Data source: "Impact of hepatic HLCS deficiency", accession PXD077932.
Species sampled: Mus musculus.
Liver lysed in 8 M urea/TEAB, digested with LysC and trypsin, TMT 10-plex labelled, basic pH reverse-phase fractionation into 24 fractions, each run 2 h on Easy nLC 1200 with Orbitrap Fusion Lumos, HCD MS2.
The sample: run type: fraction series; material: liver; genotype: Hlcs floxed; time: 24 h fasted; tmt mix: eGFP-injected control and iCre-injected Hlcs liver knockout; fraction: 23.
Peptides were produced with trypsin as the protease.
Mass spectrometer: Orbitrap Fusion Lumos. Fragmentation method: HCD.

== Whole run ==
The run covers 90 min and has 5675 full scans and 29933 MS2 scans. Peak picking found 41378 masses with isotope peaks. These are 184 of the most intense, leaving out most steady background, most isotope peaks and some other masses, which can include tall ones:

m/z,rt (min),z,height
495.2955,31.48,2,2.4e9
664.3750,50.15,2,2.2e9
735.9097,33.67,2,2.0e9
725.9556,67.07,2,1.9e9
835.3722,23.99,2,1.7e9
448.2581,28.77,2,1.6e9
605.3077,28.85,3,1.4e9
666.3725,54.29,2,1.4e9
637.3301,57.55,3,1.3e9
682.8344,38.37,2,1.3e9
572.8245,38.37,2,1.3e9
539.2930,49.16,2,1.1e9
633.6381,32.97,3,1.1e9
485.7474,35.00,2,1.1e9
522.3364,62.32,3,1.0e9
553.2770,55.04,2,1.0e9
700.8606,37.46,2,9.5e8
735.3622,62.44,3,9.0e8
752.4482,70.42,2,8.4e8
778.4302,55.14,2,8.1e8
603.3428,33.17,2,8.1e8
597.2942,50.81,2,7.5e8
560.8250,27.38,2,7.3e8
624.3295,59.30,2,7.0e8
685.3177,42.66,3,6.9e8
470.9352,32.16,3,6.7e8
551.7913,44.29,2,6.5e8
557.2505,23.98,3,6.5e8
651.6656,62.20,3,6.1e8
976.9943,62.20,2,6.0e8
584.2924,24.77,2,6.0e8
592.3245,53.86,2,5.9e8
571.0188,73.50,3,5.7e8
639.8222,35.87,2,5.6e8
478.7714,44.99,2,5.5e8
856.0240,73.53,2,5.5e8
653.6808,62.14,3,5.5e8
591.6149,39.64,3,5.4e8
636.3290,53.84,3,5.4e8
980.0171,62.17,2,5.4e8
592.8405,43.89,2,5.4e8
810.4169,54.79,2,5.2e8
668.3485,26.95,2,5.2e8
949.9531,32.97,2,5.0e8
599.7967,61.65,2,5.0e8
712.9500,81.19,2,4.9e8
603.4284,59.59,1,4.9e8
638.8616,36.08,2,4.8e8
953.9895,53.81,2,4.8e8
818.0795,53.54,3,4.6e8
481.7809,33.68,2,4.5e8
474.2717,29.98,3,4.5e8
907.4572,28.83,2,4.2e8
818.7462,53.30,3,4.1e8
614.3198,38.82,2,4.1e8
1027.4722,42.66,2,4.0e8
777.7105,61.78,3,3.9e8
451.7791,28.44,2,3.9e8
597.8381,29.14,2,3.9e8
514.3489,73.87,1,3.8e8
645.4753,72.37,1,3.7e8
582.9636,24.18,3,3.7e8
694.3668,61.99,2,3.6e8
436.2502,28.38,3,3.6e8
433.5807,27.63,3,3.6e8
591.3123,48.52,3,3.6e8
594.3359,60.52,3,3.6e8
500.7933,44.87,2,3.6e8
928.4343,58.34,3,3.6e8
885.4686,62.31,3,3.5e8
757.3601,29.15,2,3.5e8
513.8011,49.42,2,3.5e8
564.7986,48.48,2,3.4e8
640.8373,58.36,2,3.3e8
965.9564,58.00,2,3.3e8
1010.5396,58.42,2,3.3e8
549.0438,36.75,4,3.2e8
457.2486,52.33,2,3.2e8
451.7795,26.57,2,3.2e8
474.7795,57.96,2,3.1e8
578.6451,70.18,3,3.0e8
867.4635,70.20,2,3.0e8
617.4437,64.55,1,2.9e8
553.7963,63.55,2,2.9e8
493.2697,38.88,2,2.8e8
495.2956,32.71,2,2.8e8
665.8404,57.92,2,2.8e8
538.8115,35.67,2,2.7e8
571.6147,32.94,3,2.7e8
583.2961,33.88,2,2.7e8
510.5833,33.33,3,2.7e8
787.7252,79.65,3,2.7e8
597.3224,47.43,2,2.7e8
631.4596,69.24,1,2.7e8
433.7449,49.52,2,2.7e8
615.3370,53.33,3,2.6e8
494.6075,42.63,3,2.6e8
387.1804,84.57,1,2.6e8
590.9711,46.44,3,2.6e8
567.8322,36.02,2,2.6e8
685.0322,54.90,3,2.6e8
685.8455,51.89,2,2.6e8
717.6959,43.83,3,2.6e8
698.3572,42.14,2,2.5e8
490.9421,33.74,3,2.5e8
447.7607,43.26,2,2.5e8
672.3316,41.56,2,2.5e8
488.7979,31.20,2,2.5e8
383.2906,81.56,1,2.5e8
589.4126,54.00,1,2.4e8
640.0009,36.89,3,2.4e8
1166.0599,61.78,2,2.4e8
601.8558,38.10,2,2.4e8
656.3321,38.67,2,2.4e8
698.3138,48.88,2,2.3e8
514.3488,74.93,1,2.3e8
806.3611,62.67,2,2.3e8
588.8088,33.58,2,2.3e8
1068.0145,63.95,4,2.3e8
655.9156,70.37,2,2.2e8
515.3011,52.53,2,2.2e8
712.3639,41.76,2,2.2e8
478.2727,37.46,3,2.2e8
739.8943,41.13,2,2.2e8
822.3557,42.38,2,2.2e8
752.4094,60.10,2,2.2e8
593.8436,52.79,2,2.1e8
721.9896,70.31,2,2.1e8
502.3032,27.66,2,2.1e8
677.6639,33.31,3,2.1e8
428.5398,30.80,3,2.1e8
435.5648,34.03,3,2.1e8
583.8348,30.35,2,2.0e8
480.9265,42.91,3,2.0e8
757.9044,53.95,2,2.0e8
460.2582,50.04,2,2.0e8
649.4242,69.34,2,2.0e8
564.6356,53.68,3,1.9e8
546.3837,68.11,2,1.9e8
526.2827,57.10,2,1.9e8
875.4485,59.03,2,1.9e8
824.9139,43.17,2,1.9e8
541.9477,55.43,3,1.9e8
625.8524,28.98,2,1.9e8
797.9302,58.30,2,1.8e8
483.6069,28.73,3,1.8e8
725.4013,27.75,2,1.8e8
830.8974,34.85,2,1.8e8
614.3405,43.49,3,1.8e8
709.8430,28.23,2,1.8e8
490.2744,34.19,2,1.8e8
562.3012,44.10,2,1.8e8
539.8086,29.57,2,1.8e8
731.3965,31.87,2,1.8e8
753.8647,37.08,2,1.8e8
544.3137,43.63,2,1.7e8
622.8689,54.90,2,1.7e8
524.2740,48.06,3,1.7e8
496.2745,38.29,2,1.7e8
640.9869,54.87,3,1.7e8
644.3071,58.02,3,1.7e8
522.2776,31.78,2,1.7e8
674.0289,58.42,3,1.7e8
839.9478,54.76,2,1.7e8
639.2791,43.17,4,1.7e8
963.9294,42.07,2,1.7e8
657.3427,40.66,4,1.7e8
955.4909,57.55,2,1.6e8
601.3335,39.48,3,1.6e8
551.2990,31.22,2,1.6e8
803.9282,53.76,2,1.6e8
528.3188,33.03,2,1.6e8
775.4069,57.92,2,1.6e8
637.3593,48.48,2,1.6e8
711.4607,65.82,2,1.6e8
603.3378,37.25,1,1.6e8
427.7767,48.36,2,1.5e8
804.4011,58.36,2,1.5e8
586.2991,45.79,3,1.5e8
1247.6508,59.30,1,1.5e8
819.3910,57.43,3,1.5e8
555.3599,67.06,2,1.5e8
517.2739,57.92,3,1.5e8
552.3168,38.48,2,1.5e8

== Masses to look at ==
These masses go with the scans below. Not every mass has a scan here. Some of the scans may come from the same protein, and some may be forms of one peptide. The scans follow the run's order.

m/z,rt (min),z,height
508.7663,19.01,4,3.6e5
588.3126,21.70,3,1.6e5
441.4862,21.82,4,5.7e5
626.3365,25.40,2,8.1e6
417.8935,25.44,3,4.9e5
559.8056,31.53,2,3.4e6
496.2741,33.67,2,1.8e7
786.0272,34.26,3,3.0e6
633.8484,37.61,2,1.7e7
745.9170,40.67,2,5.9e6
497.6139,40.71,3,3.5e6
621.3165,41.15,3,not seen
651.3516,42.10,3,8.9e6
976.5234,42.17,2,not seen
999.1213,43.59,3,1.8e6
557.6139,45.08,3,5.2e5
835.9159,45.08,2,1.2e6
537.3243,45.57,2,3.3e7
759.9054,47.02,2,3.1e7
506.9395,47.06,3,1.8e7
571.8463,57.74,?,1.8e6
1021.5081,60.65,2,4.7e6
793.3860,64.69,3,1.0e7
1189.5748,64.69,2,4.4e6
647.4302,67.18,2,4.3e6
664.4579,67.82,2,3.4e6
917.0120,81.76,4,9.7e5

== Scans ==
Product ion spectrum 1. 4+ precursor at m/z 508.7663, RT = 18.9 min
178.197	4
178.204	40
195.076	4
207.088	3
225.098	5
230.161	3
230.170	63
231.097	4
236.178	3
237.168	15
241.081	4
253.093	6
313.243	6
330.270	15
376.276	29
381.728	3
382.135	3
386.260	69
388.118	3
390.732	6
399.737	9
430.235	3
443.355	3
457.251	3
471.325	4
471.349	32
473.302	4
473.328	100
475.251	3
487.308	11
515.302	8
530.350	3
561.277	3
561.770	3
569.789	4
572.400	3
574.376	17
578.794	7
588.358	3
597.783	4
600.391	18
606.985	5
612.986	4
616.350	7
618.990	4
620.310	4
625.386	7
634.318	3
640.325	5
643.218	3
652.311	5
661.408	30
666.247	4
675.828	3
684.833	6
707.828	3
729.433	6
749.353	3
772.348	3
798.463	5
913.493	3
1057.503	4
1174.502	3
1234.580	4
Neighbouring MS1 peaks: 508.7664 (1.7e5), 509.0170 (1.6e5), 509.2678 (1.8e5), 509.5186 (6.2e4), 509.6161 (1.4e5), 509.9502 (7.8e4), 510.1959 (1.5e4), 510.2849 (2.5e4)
Interpreted peaks: 376.276 is y1; 473.328 is y2; 237.168 is y2++; 574.376 is y3; 661.408 is y4; 798.463 is y5; 399.737 is y5++; 913.493 is y6; 457.251 is y6++; 578.794 is y8++; 652.311 is y9++; 640.325 is y12+++; 471.349 is b2; 236.178 is b2++; 600.391 is b3; 729.433 is b4; 1234.580 is b8; 390.732 is y5-H2O++; 569.789 is y8-H2O++; 620.310 is y9-CH4SO++; 707.828 is y10-H2O++; 772.348 is y11-H2O++; 443.355 is a2; 572.400 is a3; 207.088 is int(HS-H2O); 225.098 is int(HS); 253.093 is int(DH); 382.135 is int(EDH); 487.308 is int(K[TMT6plex]E); 616.350 is int(K[TMT6plex]EE); 230.170 is intact tag
What it could be: {"IK[TMT6plex]EEM[Oxidation]NEDHSTPK[TMT6plex]": 0.99}
From: Serine/threonine-protein kinase TAO3 (Taok3, Q8BYC6)

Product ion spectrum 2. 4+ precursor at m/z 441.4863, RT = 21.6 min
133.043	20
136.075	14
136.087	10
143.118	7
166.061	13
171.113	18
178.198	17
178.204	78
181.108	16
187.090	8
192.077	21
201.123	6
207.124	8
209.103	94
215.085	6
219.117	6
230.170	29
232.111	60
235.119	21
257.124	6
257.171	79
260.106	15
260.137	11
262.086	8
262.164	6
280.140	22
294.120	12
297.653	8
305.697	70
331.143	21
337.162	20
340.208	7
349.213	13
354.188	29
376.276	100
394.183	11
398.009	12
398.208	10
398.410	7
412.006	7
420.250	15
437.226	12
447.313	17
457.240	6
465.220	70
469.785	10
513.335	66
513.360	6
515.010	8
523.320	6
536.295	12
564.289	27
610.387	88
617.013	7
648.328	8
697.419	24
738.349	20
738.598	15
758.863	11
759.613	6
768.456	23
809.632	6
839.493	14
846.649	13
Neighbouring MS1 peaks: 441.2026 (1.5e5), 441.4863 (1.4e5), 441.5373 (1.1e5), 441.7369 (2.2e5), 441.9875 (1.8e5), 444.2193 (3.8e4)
Interpreted peaks: 376.276 is y1; 513.335 is y2; 257.171 is y2++; 610.387 is y3; 305.697 is y3++; 697.419 is y4; 349.213 is y4++; 768.456 is y5; 839.493 is y6; 420.250 is y6++; 469.785 is y7++; 209.103 is b2; 280.140 is b3; 337.162 is b4; 465.220 is b5; 564.289 is b6; 340.208 is y4-H2O++; 181.108 is a2; 536.295 is a6; 437.226 is precursor-NH3++++; 143.118 is int(VA-CO); 171.113 is int(VA); 201.123 is int(VT); 207.124 is int(PH-CO); 232.111 is int(C[Carbamidomethyl]V-CO); 235.119 is int(PH); 257.124 is int(AGQ); 260.106 is int(C[Carbamidomethyl]V); 262.086 is int(TC[Carbamidomethyl]); 331.143 is int(C[Carbamidomethyl]VA); 394.183 is int(HAGQ); 133.043 is C(cam) immonium; 230.170 is intact tag
What it could be: {"AHAGQVTC[Carbamidomethyl]VAASPHK[TMT6plex]": 0.99}
From: Methylosome protein WDR77 (Wdr77, Q99J09)

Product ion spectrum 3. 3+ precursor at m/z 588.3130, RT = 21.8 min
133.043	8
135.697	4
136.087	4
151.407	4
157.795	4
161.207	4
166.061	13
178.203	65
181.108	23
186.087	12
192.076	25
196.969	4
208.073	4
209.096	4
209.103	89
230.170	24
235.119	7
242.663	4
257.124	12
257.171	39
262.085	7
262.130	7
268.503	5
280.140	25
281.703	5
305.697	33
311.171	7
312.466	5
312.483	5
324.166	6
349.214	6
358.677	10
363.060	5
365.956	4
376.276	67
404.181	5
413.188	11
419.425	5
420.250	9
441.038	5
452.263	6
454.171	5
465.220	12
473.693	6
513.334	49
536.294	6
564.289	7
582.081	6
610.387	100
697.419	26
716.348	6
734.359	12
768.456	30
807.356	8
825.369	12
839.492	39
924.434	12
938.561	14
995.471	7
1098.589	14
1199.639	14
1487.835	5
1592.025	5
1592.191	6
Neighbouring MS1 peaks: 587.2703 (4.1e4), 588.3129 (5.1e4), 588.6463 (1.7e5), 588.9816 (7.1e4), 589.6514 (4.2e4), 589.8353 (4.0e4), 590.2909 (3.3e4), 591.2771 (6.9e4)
Same neutral mass as scan 2, in a different charge state and at about the same time. Recurring here: scan 2's y2++, y3, y3++, y4, y4++, y5, y6 and y6++.
Interpreted peaks: 376.276 is y1; 513.334 is y2; 257.171 is y2++; 610.387 is y3; 305.697 is y3++; 697.419 is y4; 349.214 is y4++; 768.456 is y5; 839.492 is y6; 420.250 is y6++; 938.561 is y7; 1098.589 is y8; 1199.639 is y9; 209.103 is b2; 280.140 is b3; 465.220 is b5; 564.289 is b6; 825.369 is b8; 413.188 is b8++; 924.434 is b9; 995.471 is b10; 262.130 is b3-H2O; 324.166 is b7-H2O++; 807.356 is b8-H2O; 404.181 is b8-H2O++; 181.108 is a2; 536.294 is a6; 186.087 is int(GQ); 235.119 is int(PH); 257.124 is int(AGQ); 262.085 is int(TC[Carbamidomethyl]); 133.043 is C(cam) immonium; 230.170 is intact tag
What it could be: {"AHAGQVTC[Carbamidomethyl]VAASPHK[TMT6plex]": 0.99}
From: Methylosome protein WDR77 (Wdr77, Q99J09)

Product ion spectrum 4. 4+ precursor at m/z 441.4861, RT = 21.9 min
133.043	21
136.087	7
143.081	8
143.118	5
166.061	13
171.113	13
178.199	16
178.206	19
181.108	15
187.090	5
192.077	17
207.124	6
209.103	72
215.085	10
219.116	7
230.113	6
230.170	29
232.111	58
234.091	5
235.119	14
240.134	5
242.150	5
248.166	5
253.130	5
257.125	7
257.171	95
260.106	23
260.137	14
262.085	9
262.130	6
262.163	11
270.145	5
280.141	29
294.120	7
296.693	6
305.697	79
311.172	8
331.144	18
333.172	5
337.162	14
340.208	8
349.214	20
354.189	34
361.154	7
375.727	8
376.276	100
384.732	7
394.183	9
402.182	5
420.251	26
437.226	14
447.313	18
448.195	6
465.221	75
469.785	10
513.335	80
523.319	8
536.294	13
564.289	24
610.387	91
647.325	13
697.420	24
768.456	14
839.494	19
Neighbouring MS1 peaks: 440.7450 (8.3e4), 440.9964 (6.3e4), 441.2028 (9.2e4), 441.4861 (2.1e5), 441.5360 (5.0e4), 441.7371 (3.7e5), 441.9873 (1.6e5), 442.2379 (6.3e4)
The same precursor as scan 2 and at about the same time. Recurring here: scan 2's y3, y3++, y4, y4++, y5, y6, y6++ and y7++.
Interpreted peaks: 376.276 is y1; 513.335 is y2; 257.171 is y2++; 610.387 is y3; 305.697 is y3++; 697.420 is y4; 349.214 is y4++; 768.456 is y5; 384.732 is y5++; 839.494 is y6; 420.251 is y6++; 469.785 is y7++; 209.103 is b2; 280.141 is b3; 337.162 is b4; 465.221 is b5; 564.289 is b6; 333.172 is b7++; 340.208 is y4-H2O++; 375.727 is y5-H2O++; 262.130 is b3-H2O; 448.195 is b5-NH3; 647.325 is b7-H2O; 181.108 is a2; 536.294 is a6; 437.226 is precursor-NH3++++; 143.081 is int(AA); 143.118 is int(VA-CO); 171.113 is int(VA); 207.124 is int(PH-CO); 230.113 is int(AAS); 232.111 is int(C[Carbamidomethyl]V-CO); 234.091 is int(TC[Carbamidomethyl]-CO); 235.119 is int(PH); 242.150 is int(VAA); 257.125 is int(AGQ); 260.106 is int(C[Carbamidomethyl]V); 262.085 is int(TC[Carbamidomethyl]); 331.144 is int(C[Carbamidomethyl]VA); 361.154 is int(VTC[Carbamidomethyl]); 394.183 is int(HAGQ); 402.182 is int(C[Carbamidomethyl]VAA); 133.043 is C(cam) immonium; 230.170 is intact tag
What it could be: {"AHAGQVTC[Carbamidomethyl]VAASPHK[TMT6plex]": 0.99}
From: Methylosome protein WDR77 (Wdr77, Q99J09)

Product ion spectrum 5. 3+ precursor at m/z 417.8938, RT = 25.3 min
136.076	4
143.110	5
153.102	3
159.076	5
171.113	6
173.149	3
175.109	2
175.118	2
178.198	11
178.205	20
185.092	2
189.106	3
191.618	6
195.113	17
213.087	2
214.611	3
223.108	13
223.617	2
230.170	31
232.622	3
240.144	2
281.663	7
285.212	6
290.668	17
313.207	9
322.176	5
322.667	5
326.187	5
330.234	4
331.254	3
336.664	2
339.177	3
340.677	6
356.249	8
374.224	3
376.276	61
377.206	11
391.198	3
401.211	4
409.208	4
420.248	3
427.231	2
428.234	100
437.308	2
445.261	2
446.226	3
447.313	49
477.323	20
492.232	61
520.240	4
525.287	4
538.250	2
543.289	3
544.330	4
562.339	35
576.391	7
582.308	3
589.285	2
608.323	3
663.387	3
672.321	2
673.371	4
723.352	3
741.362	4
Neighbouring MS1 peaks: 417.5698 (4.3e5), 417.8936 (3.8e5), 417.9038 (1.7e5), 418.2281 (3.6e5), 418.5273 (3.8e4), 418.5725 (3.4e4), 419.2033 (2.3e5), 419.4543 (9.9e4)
Interpreted peaks: 376.276 is y1; 447.313 is y2; 562.339 is y3; 663.387 is y4; 377.206 is b1; 492.232 is b2; 589.285 is b3; 544.330 is y3-H2O; 428.234 is b2-CH4SO; 525.287 is b3-CH4SO; 672.321 is b4-H2O; 741.362 is b5-CH4SO; 230.170 is intact tag
What it could be: {"[TMT6plex]-M[Oxidation]DPTDAK[TMT6plex]": 0.99}
From: Hsp90 co-chaperone Cdc37 (Cdc37, Q61081)

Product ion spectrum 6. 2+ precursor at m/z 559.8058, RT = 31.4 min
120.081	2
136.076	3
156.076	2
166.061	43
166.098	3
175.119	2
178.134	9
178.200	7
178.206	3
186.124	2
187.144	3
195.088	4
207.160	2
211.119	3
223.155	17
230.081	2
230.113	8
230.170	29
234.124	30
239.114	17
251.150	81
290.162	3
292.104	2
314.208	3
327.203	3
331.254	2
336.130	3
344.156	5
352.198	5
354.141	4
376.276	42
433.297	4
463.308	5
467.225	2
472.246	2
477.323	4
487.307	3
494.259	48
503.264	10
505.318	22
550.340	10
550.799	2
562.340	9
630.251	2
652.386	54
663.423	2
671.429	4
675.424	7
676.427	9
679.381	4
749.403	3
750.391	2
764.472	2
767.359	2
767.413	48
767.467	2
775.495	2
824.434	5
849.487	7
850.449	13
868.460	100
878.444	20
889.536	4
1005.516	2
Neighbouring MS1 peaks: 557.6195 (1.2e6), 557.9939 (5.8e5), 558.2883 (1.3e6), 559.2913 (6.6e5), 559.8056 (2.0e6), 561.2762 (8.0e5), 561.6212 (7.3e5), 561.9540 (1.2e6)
Interpreted peaks: 376.276 is y1; 505.318 is y2; 652.386 is y3; 767.413 is y4; 868.460 is y5; 1005.516 is y6; 503.264 is y6++; 251.150 is b2; 352.198 is b3; 467.225 is b4; 487.307 is y2-H2O; 749.403 is y4-H2O; 750.391 is y4-NH3; 850.449 is y5-H2O; 494.259 is y6-H2O++; 223.155 is a2; 550.799 is precursor-H2O++; 211.119 is int(HT-CO); 239.114 is int(HT); 336.130 is int(HTD-H2O); 354.141 is int(HTD); 120.081 is F immonium; 230.170 is intact tag
What it could be: {"IHTDFEK[TMT6plex]": 0.99}
From: Obg-like ATPase 1 (Ola1, Q9CZ30)

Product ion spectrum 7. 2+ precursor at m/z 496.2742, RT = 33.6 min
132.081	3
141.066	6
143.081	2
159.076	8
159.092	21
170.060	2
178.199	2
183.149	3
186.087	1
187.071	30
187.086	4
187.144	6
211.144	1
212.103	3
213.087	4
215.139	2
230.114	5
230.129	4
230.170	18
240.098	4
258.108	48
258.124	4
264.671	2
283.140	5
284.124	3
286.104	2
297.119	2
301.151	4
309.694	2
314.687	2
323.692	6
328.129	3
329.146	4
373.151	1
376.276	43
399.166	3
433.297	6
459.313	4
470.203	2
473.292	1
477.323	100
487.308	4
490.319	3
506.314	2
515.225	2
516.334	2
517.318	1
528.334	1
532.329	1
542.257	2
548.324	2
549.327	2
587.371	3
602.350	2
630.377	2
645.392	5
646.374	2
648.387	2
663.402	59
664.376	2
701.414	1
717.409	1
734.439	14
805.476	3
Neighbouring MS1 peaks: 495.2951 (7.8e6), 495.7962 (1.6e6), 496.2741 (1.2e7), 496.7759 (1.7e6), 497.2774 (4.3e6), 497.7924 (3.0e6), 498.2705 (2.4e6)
Interpreted peaks: 376.276 is y1; 477.323 is y2; 663.402 is y3; 734.439 is y4; 805.476 is y5; 187.071 is b2; 258.108 is b3; 329.146 is b4; 515.225 is b5; 459.313 is y2-H2O; 645.392 is y3-H2O; 646.374 is y3-NH3; 717.409 is y4-NH3; 240.098 is b3-H2O; 159.076 is a2; 230.114 is a3; 301.151 is a4; 143.081 is int(AA); 230.129 is int(AW-CO); 258.124 is int(AW); 159.092 is W immonium; 230.170 is intact tag
What it could be: {"ADAAWTK[TMT6plex]": 0.95}
From: Leucine-rich PPR motif-containing protein, mitochondrial (Lrpprc, Q6PB66)

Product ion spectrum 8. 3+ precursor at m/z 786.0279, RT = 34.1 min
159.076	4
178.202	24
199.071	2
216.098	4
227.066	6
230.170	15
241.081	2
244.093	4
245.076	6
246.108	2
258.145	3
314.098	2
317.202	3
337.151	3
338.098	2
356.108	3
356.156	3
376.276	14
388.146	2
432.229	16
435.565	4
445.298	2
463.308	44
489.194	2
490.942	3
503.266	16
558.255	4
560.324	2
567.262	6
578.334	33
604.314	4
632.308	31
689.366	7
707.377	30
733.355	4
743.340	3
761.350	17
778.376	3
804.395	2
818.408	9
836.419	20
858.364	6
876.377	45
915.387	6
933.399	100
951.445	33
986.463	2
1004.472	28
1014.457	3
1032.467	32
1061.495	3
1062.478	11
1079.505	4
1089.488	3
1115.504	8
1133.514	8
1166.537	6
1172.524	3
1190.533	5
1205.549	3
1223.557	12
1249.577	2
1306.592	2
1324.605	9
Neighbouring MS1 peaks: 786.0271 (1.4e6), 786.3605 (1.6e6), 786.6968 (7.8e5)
Interpreted peaks: 376.276 is y1; 463.308 is y2; 578.334 is y3; 707.377 is y4; 836.419 is y5; 951.445 is y6; 1079.505 is y7; 1166.537 is y8; 1223.557 is y9; 1324.605 is y10; 317.202 is b1; 432.229 is b2; 503.266 is b3; 632.308 is b4; 761.350 is b5; 876.377 is b6; 933.399 is b7; 1032.467 is b8; 1133.514 is b9; 1190.533 is b10; 445.298 is y2-H2O; 560.324 is y3-H2O; 689.366 is y4-H2O; 818.408 is y5-H2O; 1061.495 is y7-H2O; 1062.478 is y7-NH3; 1205.549 is y9-H2O; 1306.592 is y10-H2O; 743.340 is b5-H2O; 858.364 is b6-H2O; 915.387 is b7-H2O; 1014.457 is b8-H2O; 1115.504 is b9-H2O; 1172.524 is b10-H2O; 604.314 is a4; 733.355 is a5; 1004.472 is a8; 159.076 is int(TG); 216.098 is int(SQ); 227.066 is int(ED-H2O); 244.093 is int(QD); 245.076 is int(ED); 246.108 is int(TGS); 258.145 is int(GVT); 388.146 is int(GSQD); 230.170 is intact tag
What it could be: {"[TMT6plex]-SDAEEDGVTGSQDEEDSK[TMT6plex]": 0.99}
From: Calnexin (Canx, P35564)

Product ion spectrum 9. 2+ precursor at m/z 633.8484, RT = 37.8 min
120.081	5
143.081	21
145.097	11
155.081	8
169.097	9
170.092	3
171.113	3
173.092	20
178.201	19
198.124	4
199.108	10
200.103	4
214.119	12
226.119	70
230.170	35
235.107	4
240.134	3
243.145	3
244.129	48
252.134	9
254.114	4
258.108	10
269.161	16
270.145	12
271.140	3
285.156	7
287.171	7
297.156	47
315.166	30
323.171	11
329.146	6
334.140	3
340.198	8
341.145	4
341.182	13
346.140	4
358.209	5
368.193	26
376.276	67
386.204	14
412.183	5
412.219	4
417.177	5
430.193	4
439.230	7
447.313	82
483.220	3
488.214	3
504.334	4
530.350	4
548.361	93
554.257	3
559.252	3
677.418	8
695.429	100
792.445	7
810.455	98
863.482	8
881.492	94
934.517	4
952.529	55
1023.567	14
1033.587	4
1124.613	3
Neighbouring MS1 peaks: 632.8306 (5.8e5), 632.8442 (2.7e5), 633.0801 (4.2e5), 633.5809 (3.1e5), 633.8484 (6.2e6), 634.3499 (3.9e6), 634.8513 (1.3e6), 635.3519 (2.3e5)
Interpreted peaks: 376.276 is y1; 447.313 is y2; 548.361 is y3; 695.429 is y4; 810.455 is y5; 881.492 is y6; 952.529 is y7; 1023.567 is y8; 1124.613 is y9; 143.081 is b2; 244.129 is b3; 315.166 is b4; 386.204 is b5; 530.350 is y3-H2O; 677.418 is y4-H2O; 792.445 is y5-H2O; 863.482 is y6-H2O; 934.517 is y7-H2O; 226.119 is b3-H2O; 297.156 is b4-H2O; 368.193 is b5-H2O; 439.230 is b6-H2O; 554.257 is b7-H2O; 287.171 is a4; 358.209 is a5; 145.097 is int(AT-CO); 155.081 is int(AT-H2O); 173.092 is int(AT); 214.119 is int(AAA); 258.108 is int(AAD); 329.146 is int(AAAD); 334.140 is int(ADF); 120.081 is F immonium; 230.170 is intact tag
What it could be: {"AATAAADFTAK[TMT6plex]": 0.99}
From: Serine-threonine kinase receptor-associated protein (Strap, Q9Z1Z2)

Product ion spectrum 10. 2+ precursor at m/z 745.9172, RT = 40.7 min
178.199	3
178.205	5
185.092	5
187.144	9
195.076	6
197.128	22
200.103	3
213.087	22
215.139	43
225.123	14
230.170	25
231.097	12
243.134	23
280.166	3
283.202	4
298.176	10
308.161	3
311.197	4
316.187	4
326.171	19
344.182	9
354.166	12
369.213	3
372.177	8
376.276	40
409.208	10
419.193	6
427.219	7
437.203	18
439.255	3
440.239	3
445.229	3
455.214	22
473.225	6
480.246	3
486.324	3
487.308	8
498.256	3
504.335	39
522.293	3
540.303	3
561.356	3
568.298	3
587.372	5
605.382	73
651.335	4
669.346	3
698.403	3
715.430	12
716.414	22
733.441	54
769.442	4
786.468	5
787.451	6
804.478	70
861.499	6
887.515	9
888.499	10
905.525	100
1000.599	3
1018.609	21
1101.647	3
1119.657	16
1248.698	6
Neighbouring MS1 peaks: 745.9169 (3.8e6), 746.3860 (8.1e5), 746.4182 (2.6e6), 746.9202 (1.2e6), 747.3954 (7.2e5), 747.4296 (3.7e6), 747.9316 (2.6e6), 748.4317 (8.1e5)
Interpreted peaks: 376.276 is y1; 504.335 is y2; 605.382 is y3; 733.441 is y4; 804.478 is y5; 905.525 is y6; 1018.609 is y7; 1119.657 is y8; 1248.698 is y9; 243.134 is b2; 372.177 is b3; 473.225 is b4; 486.324 is y2-H2O; 487.308 is y2-NH3; 587.372 is y3-H2O; 715.430 is y4-H2O; 716.414 is y4-NH3; 786.468 is y5-H2O; 787.451 is y5-NH3; 887.515 is y6-H2O; 888.499 is y6-NH3; 1000.599 is y7-H2O; 1101.647 is y8-H2O; 225.123 is b2-H2O; 354.166 is b3-H2O; 455.214 is b4-H2O; 568.298 is b5-H2O; 669.346 is b6-H2O; 215.139 is a2; 344.182 is a3; 445.229 is a4; 200.103 is int(AQ); 213.087 is int(ET-H2O); 231.097 is int(ET); 298.176 is int(TLT-H2O); 316.187 is int(TLT); 230.170 is intact tag
What it could be: {"ELETLTAQTQK[TMT6plex]": 0.99}
From: C-type lectin domain family 4 member F (Clec4f, P70194)

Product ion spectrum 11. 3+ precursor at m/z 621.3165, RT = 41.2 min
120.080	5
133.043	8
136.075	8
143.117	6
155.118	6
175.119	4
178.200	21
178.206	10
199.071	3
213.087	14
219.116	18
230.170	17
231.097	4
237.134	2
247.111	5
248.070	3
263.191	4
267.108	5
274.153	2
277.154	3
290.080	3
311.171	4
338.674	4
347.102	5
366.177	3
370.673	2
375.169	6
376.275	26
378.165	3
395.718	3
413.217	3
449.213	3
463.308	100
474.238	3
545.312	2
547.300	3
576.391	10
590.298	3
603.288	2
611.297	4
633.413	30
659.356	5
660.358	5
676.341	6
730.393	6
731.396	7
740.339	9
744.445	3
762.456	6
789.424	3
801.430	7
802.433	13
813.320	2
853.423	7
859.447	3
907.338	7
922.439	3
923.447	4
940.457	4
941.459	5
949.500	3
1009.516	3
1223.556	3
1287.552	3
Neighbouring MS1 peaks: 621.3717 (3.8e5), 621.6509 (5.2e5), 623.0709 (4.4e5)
Interpreted peaks: 376.275 is y1; 463.308 is y2; 576.391 is y3; 633.413 is y4; 762.456 is y5; 1009.516 is y7; 247.111 is b2; 375.169 is b3; 474.238 is b4; 611.297 is b5; 740.339 is b6; 370.673 is b6++; 853.423 is b7; 940.457 is b8; 744.445 is y5-H2O; 311.171 is b3-CH4SO; 547.300 is b5-CH4SO; 676.341 is b6-CH4SO; 789.424 is b7-CH4SO; 922.439 is b8-H2O; 219.116 is a2; 237.134 is int(VH); 248.070 is int(SC[Carbamidomethyl]); 267.108 is int(HE); 290.080 is int(C[Carbamidomethyl]E); 347.102 is int(C[Carbamidomethyl]EG); 366.177 is int(VHE); 133.043 is C(cam) immonium; 230.170 is intact tag; 941.459 is b8 M+1
What it could be: {"M[Oxidation]VQVHELSC[Carbamidomethyl]EGISK[TMT6plex]": 0.99}
From: Protein transport protein Sec23B (Sec23b, Q9D662)

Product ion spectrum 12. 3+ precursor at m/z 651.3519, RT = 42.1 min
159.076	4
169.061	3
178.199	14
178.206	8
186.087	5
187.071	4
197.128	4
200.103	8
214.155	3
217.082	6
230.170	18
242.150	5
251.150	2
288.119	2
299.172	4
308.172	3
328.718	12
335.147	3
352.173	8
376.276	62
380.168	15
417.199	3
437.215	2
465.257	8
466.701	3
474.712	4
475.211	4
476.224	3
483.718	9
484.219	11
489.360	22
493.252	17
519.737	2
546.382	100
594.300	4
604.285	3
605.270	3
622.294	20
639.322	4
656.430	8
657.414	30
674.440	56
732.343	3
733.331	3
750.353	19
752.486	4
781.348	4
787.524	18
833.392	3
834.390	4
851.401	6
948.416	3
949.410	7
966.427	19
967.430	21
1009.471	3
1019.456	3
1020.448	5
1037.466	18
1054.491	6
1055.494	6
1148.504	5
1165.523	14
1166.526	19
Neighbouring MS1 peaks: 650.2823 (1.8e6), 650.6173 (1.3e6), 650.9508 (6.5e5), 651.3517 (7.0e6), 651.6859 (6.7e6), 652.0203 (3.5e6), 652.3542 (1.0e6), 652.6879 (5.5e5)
Interpreted peaks: 376.276 is y1; 489.360 is y2; 546.382 is y3; 674.440 is y4; 787.524 is y5; 186.087 is b2; 380.168 is b4; 493.252 is b5; 622.294 is b6; 750.353 is b7; 851.401 is b8; 966.427 is b9; 483.718 is b9++; 1037.466 is b10; 1165.523 is b11; 732.343 is b14++; 656.430 is y4-H2O; 657.414 is y4-NH3; 169.061 is b2-NH3; 476.224 is b5-NH3; 604.285 is b6-H2O; 605.270 is b6-NH3; 733.331 is b7-NH3; 833.392 is b8-H2O; 417.199 is b8-H2O++; 948.416 is b9-H2O; 949.410 is b9-NH3; 474.712 is b9-H2O++; 1019.456 is b10-H2O; 1148.504 is b11-NH3; 352.173 is a4; 465.257 is a5; 594.300 is a6; 1009.471 is a10; 159.076 is int(DA-CO); 187.071 is int(DA); 200.103 is int(AQ); 214.155 is int(QI-CO); 217.082 is int(TD); 242.150 is int(QI); 251.150 is int(HL); 288.119 is int(TDA); 299.172 is int(IQG); 308.172 is int(GHL); 437.215 is int(GHLE); 230.170 is intact tag; 475.211 is b9-H2O++ M+1; 484.219 is b9++ M+1; 967.430 is b9 M+1; 1166.526 is b11 M+1
What it could be: {"ANGHLEQTDAQIQGLK[TMT6plex]": 0.99}
From: C-type lectin domain family 4 member F (Clec4f, P70194)

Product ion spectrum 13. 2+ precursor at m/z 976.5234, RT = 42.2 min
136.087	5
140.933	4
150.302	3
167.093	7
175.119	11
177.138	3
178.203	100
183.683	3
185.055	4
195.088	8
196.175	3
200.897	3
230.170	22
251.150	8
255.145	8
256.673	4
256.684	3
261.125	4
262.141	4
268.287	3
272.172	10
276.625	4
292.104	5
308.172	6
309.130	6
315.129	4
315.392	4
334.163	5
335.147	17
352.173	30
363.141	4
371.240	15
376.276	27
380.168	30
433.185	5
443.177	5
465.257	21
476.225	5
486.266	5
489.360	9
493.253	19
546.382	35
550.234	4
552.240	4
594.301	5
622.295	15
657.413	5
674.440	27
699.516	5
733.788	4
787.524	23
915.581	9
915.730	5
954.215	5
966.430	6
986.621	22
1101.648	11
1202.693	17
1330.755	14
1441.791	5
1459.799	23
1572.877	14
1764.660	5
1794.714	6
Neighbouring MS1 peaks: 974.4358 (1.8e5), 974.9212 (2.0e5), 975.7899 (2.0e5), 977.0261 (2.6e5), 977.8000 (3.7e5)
Same neutral mass as scan 12, at another charge and at about the same time. The peaks in common include scan 12's b5, b6, b9, y1, y2, y3, y4 and y5.
Interpreted peaks: 376.276 is y1; 489.360 is y2; 546.382 is y3; 674.440 is y4; 787.524 is y5; 915.581 is y6; 986.621 is y7; 1101.648 is y8; 1202.693 is y9; 1330.755 is y10; 1459.799 is y11; 1572.877 is y12; 380.168 is b4; 493.253 is b5; 622.295 is b6; 966.430 is b9; 657.413 is y4-NH3; 1441.791 is y11-H2O; 363.141 is b4-NH3; 476.225 is b5-NH3; 352.173 is a4; 465.257 is a5; 594.301 is a6; 167.093 is int(GH-CO); 195.088 is int(GH); 251.150 is int(HL); 308.172 is int(GHL); 309.130 is int(NGH); 315.129 is int(DAQ); 230.170 is intact tag
What it could be: {"ANGHLEQTDAQIQGLK[TMT6plex]": 0.99}
From: C-type lectin domain family 4 member F (Clec4f, P70194)

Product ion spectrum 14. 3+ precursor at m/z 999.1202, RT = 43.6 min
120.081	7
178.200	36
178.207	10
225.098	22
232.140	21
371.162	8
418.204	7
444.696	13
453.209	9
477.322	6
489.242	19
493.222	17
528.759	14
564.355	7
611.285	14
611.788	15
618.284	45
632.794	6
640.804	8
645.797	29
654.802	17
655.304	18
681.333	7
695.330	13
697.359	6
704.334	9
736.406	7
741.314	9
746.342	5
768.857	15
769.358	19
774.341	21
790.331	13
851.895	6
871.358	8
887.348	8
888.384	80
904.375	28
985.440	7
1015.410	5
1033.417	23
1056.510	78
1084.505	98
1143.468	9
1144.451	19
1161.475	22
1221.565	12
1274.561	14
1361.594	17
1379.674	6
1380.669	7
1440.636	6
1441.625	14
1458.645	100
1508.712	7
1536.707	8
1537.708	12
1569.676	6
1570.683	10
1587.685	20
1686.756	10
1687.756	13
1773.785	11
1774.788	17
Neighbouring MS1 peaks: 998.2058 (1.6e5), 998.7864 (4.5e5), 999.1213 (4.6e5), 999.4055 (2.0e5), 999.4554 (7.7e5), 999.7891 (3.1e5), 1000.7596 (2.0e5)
Interpreted peaks: no ion series assigned
What it could be: no reliable match

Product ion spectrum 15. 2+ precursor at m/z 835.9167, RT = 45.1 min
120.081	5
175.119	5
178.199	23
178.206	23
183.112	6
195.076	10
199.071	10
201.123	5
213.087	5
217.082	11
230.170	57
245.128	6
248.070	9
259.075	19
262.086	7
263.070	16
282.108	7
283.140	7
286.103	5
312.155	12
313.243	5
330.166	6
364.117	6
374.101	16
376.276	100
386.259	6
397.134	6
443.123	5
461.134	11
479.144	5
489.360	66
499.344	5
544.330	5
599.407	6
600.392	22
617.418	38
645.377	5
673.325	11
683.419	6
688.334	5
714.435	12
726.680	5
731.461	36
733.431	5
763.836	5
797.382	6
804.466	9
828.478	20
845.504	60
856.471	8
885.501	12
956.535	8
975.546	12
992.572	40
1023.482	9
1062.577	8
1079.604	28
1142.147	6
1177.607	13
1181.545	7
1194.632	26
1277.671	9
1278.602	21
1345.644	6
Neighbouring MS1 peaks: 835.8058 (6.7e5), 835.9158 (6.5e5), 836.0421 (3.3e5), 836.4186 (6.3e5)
Interpreted peaks: 376.276 is y1; 489.360 is y2; 617.418 is y3; 731.461 is y4; 845.504 is y5; 992.572 is y6; 1079.604 is y7; 1194.632 is y8; 201.123 is b2; 330.166 is b3; 599.407 is y3-H2O; 600.392 is y3-NH3; 714.435 is y4-NH3; 828.478 is y5-NH3; 975.546 is y6-NH3; 1062.577 is y7-NH3; 1177.607 is y8-NH3; 1277.671 is y9-CH4SO; 183.112 is b2-H2O; 312.155 is b3-H2O; 199.071 is int(SE-H2O); 217.082 is int(SE); 263.070 is int(M[Oxidation]D); 364.117 is int(SEM[Oxidation]); 479.144 is int(SEM[Oxidation]D); 120.081 is F immonium; 230.170 is intact tag
What it could be: {"LSEM[Oxidation]DSFNNQLK[TMT6plex]": 0.99}
From: Intersectin-2 (Itsn2, Q9Z0R6)

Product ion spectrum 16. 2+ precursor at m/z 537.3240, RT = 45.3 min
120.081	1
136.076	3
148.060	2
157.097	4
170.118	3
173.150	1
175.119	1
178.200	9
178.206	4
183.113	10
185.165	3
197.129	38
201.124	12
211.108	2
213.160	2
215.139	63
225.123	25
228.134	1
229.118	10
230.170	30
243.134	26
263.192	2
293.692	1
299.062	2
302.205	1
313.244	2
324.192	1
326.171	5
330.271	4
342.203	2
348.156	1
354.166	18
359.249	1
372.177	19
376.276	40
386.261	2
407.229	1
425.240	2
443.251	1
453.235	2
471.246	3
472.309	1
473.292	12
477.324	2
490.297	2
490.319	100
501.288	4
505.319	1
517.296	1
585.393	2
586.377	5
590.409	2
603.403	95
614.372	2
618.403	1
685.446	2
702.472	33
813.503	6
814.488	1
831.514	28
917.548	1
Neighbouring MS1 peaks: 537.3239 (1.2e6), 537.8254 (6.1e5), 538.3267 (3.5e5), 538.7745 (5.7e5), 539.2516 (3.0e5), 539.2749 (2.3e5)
Interpreted peaks: 376.276 is y1; 490.319 is y2; 603.403 is y3; 702.472 is y4; 831.514 is y5; 243.134 is b2; 372.177 is b3; 471.246 is b4; 359.249 is y1-NH3; 472.309 is y2-H2O; 473.292 is y2-NH3; 585.393 is y3-H2O; 586.377 is y3-NH3; 685.446 is y4-NH3; 813.503 is y5-H2O; 814.488 is y5-NH3; 225.123 is b2-H2O; 354.166 is b3-H2O; 453.235 is b4-H2O; 215.139 is a2; 443.251 is a4; 185.165 is int(VL-CO); 201.124 is int(EV-CO); 211.108 is int(EV-H2O); 213.160 is int(VL); 228.134 is int(LN); 229.118 is int(EV); 324.192 is int(IEV-H2O); 342.203 is int(IEV); 230.170 is intact tag
What it could be: {"EIEVLNK[TMT6plex]": 0.99}
From: Obg-like ATPase 1 (Ola1, Q9CZ30)

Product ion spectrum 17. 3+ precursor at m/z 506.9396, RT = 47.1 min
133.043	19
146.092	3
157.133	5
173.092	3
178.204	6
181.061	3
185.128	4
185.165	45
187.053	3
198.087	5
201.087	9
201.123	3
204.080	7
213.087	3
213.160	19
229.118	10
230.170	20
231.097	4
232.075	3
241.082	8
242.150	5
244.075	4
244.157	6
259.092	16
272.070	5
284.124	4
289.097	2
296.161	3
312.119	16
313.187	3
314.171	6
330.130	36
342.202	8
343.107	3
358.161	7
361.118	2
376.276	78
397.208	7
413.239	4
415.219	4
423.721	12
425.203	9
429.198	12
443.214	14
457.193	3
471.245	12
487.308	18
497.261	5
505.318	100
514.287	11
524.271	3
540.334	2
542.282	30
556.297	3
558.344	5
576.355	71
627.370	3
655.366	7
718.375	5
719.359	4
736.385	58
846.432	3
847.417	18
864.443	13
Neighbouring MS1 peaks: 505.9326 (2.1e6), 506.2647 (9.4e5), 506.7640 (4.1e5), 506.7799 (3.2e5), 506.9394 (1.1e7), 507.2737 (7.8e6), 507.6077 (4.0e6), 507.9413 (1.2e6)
Interpreted peaks: 376.276 is y1; 505.318 is y2; 576.355 is y3; 736.385 is y4; 864.443 is y5; 213.160 is b2; 342.202 is b3; 471.245 is b4; 542.282 is b5; 655.366 is b6; 487.308 is y2-H2O; 244.157 is y2-H2O++; 558.344 is y3-H2O; 718.375 is y4-H2O; 719.359 is y4-NH3; 846.432 is y5-H2O; 847.417 is y5-NH3; 423.721 is y5-H2O++; 524.271 is b5-H2O; 185.165 is a2; 514.287 is a5; 627.370 is a6; 157.133 is int(AI-CO); 173.092 is int(EA-CO); 185.128 is int(AI); 201.087 is int(EA); 201.123 is int(VE-CO); 204.080 is int(C[Carbamidomethyl]A-CO); 229.118 is int(VE); 231.097 is int(EE-CO); 232.075 is int(C[Carbamidomethyl]A); 241.082 is int(EE-H2O); 242.150 is int(IQ); 259.092 is int(EE); 289.097 is int(QC[Carbamidomethyl]); 296.161 is int(EAI-H2O); 312.119 is int(EEA-H2O); 313.187 is int(AIQ); 314.171 is int(EAI); 330.130 is int(EEA); 343.107 is int(C[Carbamidomethyl]AE-H2O); 358.161 is int(VEE); 361.118 is int(C[Carbamidomethyl]AE); 429.198 is int(VEEA); 443.214 is int(EEAI); 133.043 is C(cam) immonium; 230.170 is intact tag
What it could be: {"LVEEAIQC[Carbamidomethyl]AEK[TMT6plex]": 0.99}
From: Enoyl-CoA hydratase, mitochondrial (Echs1, Q8BH95)

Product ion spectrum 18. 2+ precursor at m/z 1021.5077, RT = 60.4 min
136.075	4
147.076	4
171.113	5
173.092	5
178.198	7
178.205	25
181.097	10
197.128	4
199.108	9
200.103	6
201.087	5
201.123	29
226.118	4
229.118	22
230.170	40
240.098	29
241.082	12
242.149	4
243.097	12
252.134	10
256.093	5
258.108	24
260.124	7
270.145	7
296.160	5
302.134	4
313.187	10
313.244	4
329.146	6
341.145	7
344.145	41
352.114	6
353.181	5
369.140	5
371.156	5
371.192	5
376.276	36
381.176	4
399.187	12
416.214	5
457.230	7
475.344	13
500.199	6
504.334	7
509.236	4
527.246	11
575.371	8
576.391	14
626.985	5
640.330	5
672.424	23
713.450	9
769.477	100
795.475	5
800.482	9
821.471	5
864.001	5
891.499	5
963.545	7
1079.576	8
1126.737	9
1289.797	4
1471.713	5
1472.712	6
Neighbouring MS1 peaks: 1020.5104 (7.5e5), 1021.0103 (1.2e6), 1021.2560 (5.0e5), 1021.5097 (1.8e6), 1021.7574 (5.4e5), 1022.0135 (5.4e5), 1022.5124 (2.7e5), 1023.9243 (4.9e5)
Interpreted peaks: no ion series assigned
What it could be: no peptide assigned

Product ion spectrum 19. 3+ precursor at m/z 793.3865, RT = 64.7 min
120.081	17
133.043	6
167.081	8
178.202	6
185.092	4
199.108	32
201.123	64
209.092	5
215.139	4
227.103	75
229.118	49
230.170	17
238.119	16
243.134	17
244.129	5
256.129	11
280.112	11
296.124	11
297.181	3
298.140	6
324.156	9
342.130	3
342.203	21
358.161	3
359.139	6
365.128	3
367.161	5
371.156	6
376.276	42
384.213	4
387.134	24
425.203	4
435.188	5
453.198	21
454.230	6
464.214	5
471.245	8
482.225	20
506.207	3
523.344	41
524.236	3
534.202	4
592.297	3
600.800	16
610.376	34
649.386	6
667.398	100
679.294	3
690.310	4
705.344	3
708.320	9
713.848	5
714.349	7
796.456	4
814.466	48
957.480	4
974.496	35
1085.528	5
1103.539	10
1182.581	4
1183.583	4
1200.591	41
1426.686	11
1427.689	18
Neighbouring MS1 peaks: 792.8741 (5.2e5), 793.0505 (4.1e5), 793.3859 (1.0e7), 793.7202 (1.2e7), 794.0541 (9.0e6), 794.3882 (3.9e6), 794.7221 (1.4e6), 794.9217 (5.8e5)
Interpreted peaks: 376.276 is y1; 523.344 is y2; 610.376 is y3; 667.398 is y4; 814.466 is y5; 974.496 is y6; 1103.539 is y7; 1200.591 is y8; 600.800 is y8++; 1426.686 is y10; 713.848 is y10++; 229.118 is b2; 342.203 is b3; 471.245 is b4; 297.181 is y3-NH3++; 649.386 is y4-H2O; 796.456 is y5-H2O; 1085.528 is y7-H2O; 1182.581 is y8-H2O; 201.123 is a2; 167.081 is int(PS-H2O); 185.092 is int(PS); 199.108 is int(EP-CO); 209.092 is int(EP-H2O); 215.139 is int(LE-CO); 227.103 is int(EP); 238.119 is int(PSA-H2O); 243.134 is int(LE); 256.129 is int(PSA); 298.140 is int(APE); 324.156 is int(PEP); 365.128 is int(C[Carbamidomethyl]FG); 387.134 is int(PEC[Carbamidomethyl]); 453.198 is int(PEPE); 482.225 is int(PSAPE); 534.202 is int(PEC[Carbamidomethyl]F); 679.294 is int(PEPEPE); 120.081 is F immonium; 133.043 is C(cam) immonium; 230.170 is intact tag; 714.349 is y10++ M+1; 1183.583 is y8-H2O M+1; 1427.689 is y10 M+1
What it could be: {"DILEPSAPEPEPEC[Carbamidomethyl]FGSFK[TMT6plex]": 0.99}
From: Gasdermin-D (Gsdmd, Q9D8T2)

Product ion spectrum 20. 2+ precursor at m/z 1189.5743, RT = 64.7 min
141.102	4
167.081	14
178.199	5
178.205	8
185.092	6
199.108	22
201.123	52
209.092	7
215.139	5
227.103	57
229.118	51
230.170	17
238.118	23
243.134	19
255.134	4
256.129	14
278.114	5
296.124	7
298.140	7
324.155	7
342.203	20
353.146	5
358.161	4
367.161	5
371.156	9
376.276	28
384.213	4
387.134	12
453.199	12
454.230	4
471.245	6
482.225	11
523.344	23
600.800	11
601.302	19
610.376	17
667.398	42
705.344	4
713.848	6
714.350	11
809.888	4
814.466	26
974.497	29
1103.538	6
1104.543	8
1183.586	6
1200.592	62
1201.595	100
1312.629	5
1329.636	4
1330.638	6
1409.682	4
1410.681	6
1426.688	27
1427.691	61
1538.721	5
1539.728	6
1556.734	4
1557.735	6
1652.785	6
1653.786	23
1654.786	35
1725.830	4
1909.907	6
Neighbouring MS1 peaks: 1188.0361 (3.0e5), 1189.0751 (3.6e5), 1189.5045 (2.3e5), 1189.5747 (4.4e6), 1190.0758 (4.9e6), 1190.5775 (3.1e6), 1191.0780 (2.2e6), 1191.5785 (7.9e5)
The same neutral mass as scan 19, at another charge and at about the same time. Shared peaks include that scan's y3, y4, y5, y6, y7, y8, y10 and y10++.
Interpreted peaks: 376.276 is y1; 523.344 is y2; 610.376 is y3; 667.398 is y4; 814.466 is y5; 974.497 is y6; 1103.538 is y7; 1200.592 is y8; 1329.636 is y9; 1426.688 is y10; 713.848 is y10++; 1652.785 is y12; 229.118 is b2; 342.203 is b3; 471.245 is b4; 201.123 is a2; 167.081 is int(PS-H2O); 185.092 is int(PS); 199.108 is int(EP-CO); 209.092 is int(EP-H2O); 215.139 is int(LE-CO); 227.103 is int(EP); 238.118 is int(PSA-H2O); 243.134 is int(LE); 256.129 is int(PSA); 298.140 is int(APE); 324.155 is int(PEP); 387.134 is int(PEC[Carbamidomethyl]); 453.199 is int(PEPE); 482.225 is int(PSAPE); 230.170 is intact tag; 1330.638 is y9 M+1
What it could be: {"DILEPSAPEPEPEC[Carbamidomethyl]FGSFK[TMT6plex]": 0.99}
From: Gasdermin-D (Gsdmd, Q9D8T2)

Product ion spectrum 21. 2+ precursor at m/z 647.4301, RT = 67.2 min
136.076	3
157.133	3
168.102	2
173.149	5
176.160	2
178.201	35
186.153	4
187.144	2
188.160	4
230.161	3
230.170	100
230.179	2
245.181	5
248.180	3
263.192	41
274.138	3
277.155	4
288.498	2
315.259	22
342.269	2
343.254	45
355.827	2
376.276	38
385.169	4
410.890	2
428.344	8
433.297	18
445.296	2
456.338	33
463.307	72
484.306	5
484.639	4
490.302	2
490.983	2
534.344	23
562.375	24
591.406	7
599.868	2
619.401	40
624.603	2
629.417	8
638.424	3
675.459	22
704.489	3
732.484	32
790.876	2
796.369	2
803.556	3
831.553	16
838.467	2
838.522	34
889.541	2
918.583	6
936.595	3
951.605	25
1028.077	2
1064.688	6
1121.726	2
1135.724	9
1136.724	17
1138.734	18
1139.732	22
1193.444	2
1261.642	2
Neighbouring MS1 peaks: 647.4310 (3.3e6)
Interpreted peaks: 376.276 is y1; 463.307 is y2; 562.375 is y3; 675.459 is y4; 838.522 is y5; 951.605 is y6; 343.254 is b1; 456.338 is b2; 619.401 is b3; 732.484 is b4; 831.553 is b5; 918.583 is b6; 445.296 is y2-H2O; 315.259 is a1; 428.344 is a2; 591.406 is a3; 704.489 is a4; 803.556 is a5; 638.424 is precursor-H2O++; 277.155 is int(IY); 136.076 is Y immonium; 230.170 is intact tag
What it could be: {"[TMT6plex]-LIYLVSK[TMT6plex]": 0.99}
From: Igk protein (Igk, Q58EU8)

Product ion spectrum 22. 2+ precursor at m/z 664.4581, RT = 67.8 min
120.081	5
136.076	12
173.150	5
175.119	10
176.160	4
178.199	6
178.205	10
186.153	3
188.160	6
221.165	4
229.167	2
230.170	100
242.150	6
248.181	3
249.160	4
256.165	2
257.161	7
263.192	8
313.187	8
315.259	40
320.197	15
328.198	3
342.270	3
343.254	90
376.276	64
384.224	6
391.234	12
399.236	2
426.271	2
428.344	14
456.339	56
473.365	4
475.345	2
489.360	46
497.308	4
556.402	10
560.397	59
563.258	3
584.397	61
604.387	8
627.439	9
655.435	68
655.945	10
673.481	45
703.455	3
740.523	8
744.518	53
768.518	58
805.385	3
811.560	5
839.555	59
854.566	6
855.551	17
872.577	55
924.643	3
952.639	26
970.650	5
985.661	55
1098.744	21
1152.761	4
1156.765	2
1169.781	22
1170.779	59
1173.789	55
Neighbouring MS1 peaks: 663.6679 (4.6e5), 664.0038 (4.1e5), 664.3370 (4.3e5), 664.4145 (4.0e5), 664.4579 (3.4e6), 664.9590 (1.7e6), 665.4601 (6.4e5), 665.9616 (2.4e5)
Interpreted peaks: 376.276 is y1; 489.360 is y2; 560.397 is y3; 673.481 is y4; 744.518 is y5; 872.577 is y6; 985.661 is y7; 343.254 is b1; 456.339 is b2; 584.397 is b3; 655.435 is b4; 768.518 is b5; 839.555 is b6; 952.639 is b7; 855.551 is y6-NH3; 315.259 is a1; 428.344 is a2; 556.402 is a3; 627.439 is a4; 740.523 is a5; 811.560 is a6; 924.643 is a7; 655.945 is precursor-NH3++; 242.150 is int(IQ); 256.165 is int(ALA); 313.187 is int(IQA); 384.224 is int(QALA); 426.271 is int(IQAL); 230.170 is intact tag
What it could be: {"[TMT6plex]-LIQALALK[TMT6plex]": 0.99}
From: Leucine-rich PPR motif-containing protein, mitochondrial (Lrpprc, Q6PB66)

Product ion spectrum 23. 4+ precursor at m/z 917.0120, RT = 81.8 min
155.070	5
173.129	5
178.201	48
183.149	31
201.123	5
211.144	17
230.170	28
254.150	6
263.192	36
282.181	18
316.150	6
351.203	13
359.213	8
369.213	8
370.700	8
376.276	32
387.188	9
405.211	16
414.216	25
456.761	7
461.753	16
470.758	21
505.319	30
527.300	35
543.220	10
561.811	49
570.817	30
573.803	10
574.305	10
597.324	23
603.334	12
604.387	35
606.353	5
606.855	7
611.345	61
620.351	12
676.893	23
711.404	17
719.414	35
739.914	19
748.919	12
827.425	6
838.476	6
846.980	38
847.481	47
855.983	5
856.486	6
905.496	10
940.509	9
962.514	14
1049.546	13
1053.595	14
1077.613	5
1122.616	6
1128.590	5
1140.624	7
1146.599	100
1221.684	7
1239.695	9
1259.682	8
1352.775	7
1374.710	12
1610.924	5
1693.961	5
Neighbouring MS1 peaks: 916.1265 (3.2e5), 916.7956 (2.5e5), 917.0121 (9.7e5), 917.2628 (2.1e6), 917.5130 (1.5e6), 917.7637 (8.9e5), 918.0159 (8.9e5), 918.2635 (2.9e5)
Interpreted peaks: 376.276 is y1; 505.319 is y2; 604.387 is y3; 719.414 is y4; 905.496 is y5; 962.514 is y6; 1049.546 is y7; 1146.599 is y8; 573.803 is y8++; 1259.682 is y9; 1374.710 is y10; 359.213 is b1; 603.334 is b3; 370.700 is b4++; 827.425 is b5; 414.216 is b5++; 940.509 is b6; 470.758 is b6++; 1053.595 is b7; 527.300 is b7++; 1140.624 is b8; 570.817 is b8++; 1239.695 is b9; 620.351 is b9++; 1352.775 is b10; 676.893 is b10++; 748.919 is b12++; 855.983 is b14++; 351.203 is y4-H2O++; 1128.590 is y8-H2O; 405.211 is b5-H2O++; 461.753 is b6-H2O++; 1122.616 is b8-H2O; 561.811 is b8-H2O++; 1221.684 is b9-H2O; 611.345 is b9-H2O++; 711.404 is b11-H2O++; 739.914 is b12-H2O++; 846.980 is b14-H2O++; 173.129 is int(SI-CO); 183.149 is int(PI-CO); 201.123 is int(SI); 211.144 is int(PI); 282.181 is int(PIA); 316.150 is int(SID); 369.213 is int(PIAS); 387.188 is int(ASID); 543.220 is int(PSGWD); 597.324 is int(PIASID); 230.170 is intact tag; 574.305 is y8++ M+1; 847.481 is b14-H2O++ M+1; 856.486 is b14++ M+1
What it could be: {"[TMT6plex]-EPFHSILSVLSGLTVPIASIDIPSGWDVEK[TMT6plex]": 0.99}
From: NAD(P)H-hydrate epimerase (Naxe, Q8K4Z3)

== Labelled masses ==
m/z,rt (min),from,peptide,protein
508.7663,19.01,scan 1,IK[TMT6plex]EEM[Oxidation]NEDHSTPK[TMT6plex],Taok3
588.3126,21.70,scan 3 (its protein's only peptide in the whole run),AHAGQVTC[Carbamidomethyl]VAASPHK[TMT6plex],Wdr77 (rests on one peptide)
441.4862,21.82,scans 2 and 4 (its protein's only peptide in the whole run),AHAGQVTC[Carbamidomethyl]VAASPHK[TMT6plex],Wdr77 (rests on one peptide)
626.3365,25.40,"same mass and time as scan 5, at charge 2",[TMT6plex]-M[Oxidation]DPTDAK[TMT6plex],Cdc37
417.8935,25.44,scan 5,[TMT6plex]-M[Oxidation]DPTDAK[TMT6plex],Cdc37
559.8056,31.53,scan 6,IHTDFEK[TMT6plex],Ola1
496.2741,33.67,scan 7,ADAAWTK[TMT6plex],Lrpprc
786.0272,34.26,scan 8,[TMT6plex]-SDAEEDGVTGSQDEEDSK[TMT6plex],Canx
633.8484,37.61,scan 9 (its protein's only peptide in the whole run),AATAAADFTAK[TMT6plex],Strap (rests on one peptide)
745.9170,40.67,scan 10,ELETLTAQTQK[TMT6plex],Clec4f
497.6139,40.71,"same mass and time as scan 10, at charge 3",ELETLTAQTQK[TMT6plex],Clec4f
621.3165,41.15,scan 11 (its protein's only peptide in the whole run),M[Oxidation]VQVHELSC[Carbamidomethyl]EGISK[TMT6plex],Sec23b (rests on one peptide)
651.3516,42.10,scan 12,ANGHLEQTDAQIQGLK[TMT6plex],Clec4f
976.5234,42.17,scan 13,ANGHLEQTDAQIQGLK[TMT6plex],Clec4f
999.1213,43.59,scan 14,unknown,-
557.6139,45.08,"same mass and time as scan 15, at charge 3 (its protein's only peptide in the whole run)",LSEM[Oxidation]DSFNNQLK[TMT6plex],Itsn2 (rests on one peptide)
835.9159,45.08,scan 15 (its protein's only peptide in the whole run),LSEM[Oxidation]DSFNNQLK[TMT6plex],Itsn2 (rests on one peptide)
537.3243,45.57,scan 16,EIEVLNK[TMT6plex],Ola1
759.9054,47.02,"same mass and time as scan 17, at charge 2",LVEEAIQC[Carbamidomethyl]AEK[TMT6plex],Echs1
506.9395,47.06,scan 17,LVEEAIQC[Carbamidomethyl]AEK[TMT6plex],Echs1
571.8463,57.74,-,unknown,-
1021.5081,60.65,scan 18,unknown,-
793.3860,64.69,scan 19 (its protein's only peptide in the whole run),DILEPSAPEPEPEC[Carbamidomethyl]FGSFK[TMT6plex],Gsdmd (rests on one peptide)
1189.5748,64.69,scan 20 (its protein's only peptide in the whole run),DILEPSAPEPEPEC[Carbamidomethyl]FGSFK[TMT6plex],Gsdmd (rests on one peptide)
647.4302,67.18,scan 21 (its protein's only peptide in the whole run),[TMT6plex]-LIYLVSK[TMT6plex],Igk (rests on one peptide)
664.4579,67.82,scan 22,[TMT6plex]-LIQALALK[TMT6plex],Lrpprc
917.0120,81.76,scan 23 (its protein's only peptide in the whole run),[TMT6plex]-EPFHSILSVLSGLTVPIASIDIPSGWDVEK[TMT6plex],Naxe (rests on one peptide)

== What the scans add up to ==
- Scans 6 and 16: 2 peptides of Obg-like ATPase 1 (Ola1, Q9CZ30). These scans cover residues 210-216 and 334-340 of its 396 residues.
- Scans 7 and 22: 2 peptides of Leucine-rich PPR motif-containing protein, mitochondrial (Lrpprc, Q6PB66). These scans cover residues 973-979 and 1144-1151 of its 1392 residues.
- Scans 10, 12 and 13: 2 peptides of C-type lectin domain family 4 member F (Clec4f, P70194). These scans cover residues 280-306 of its 548 residues.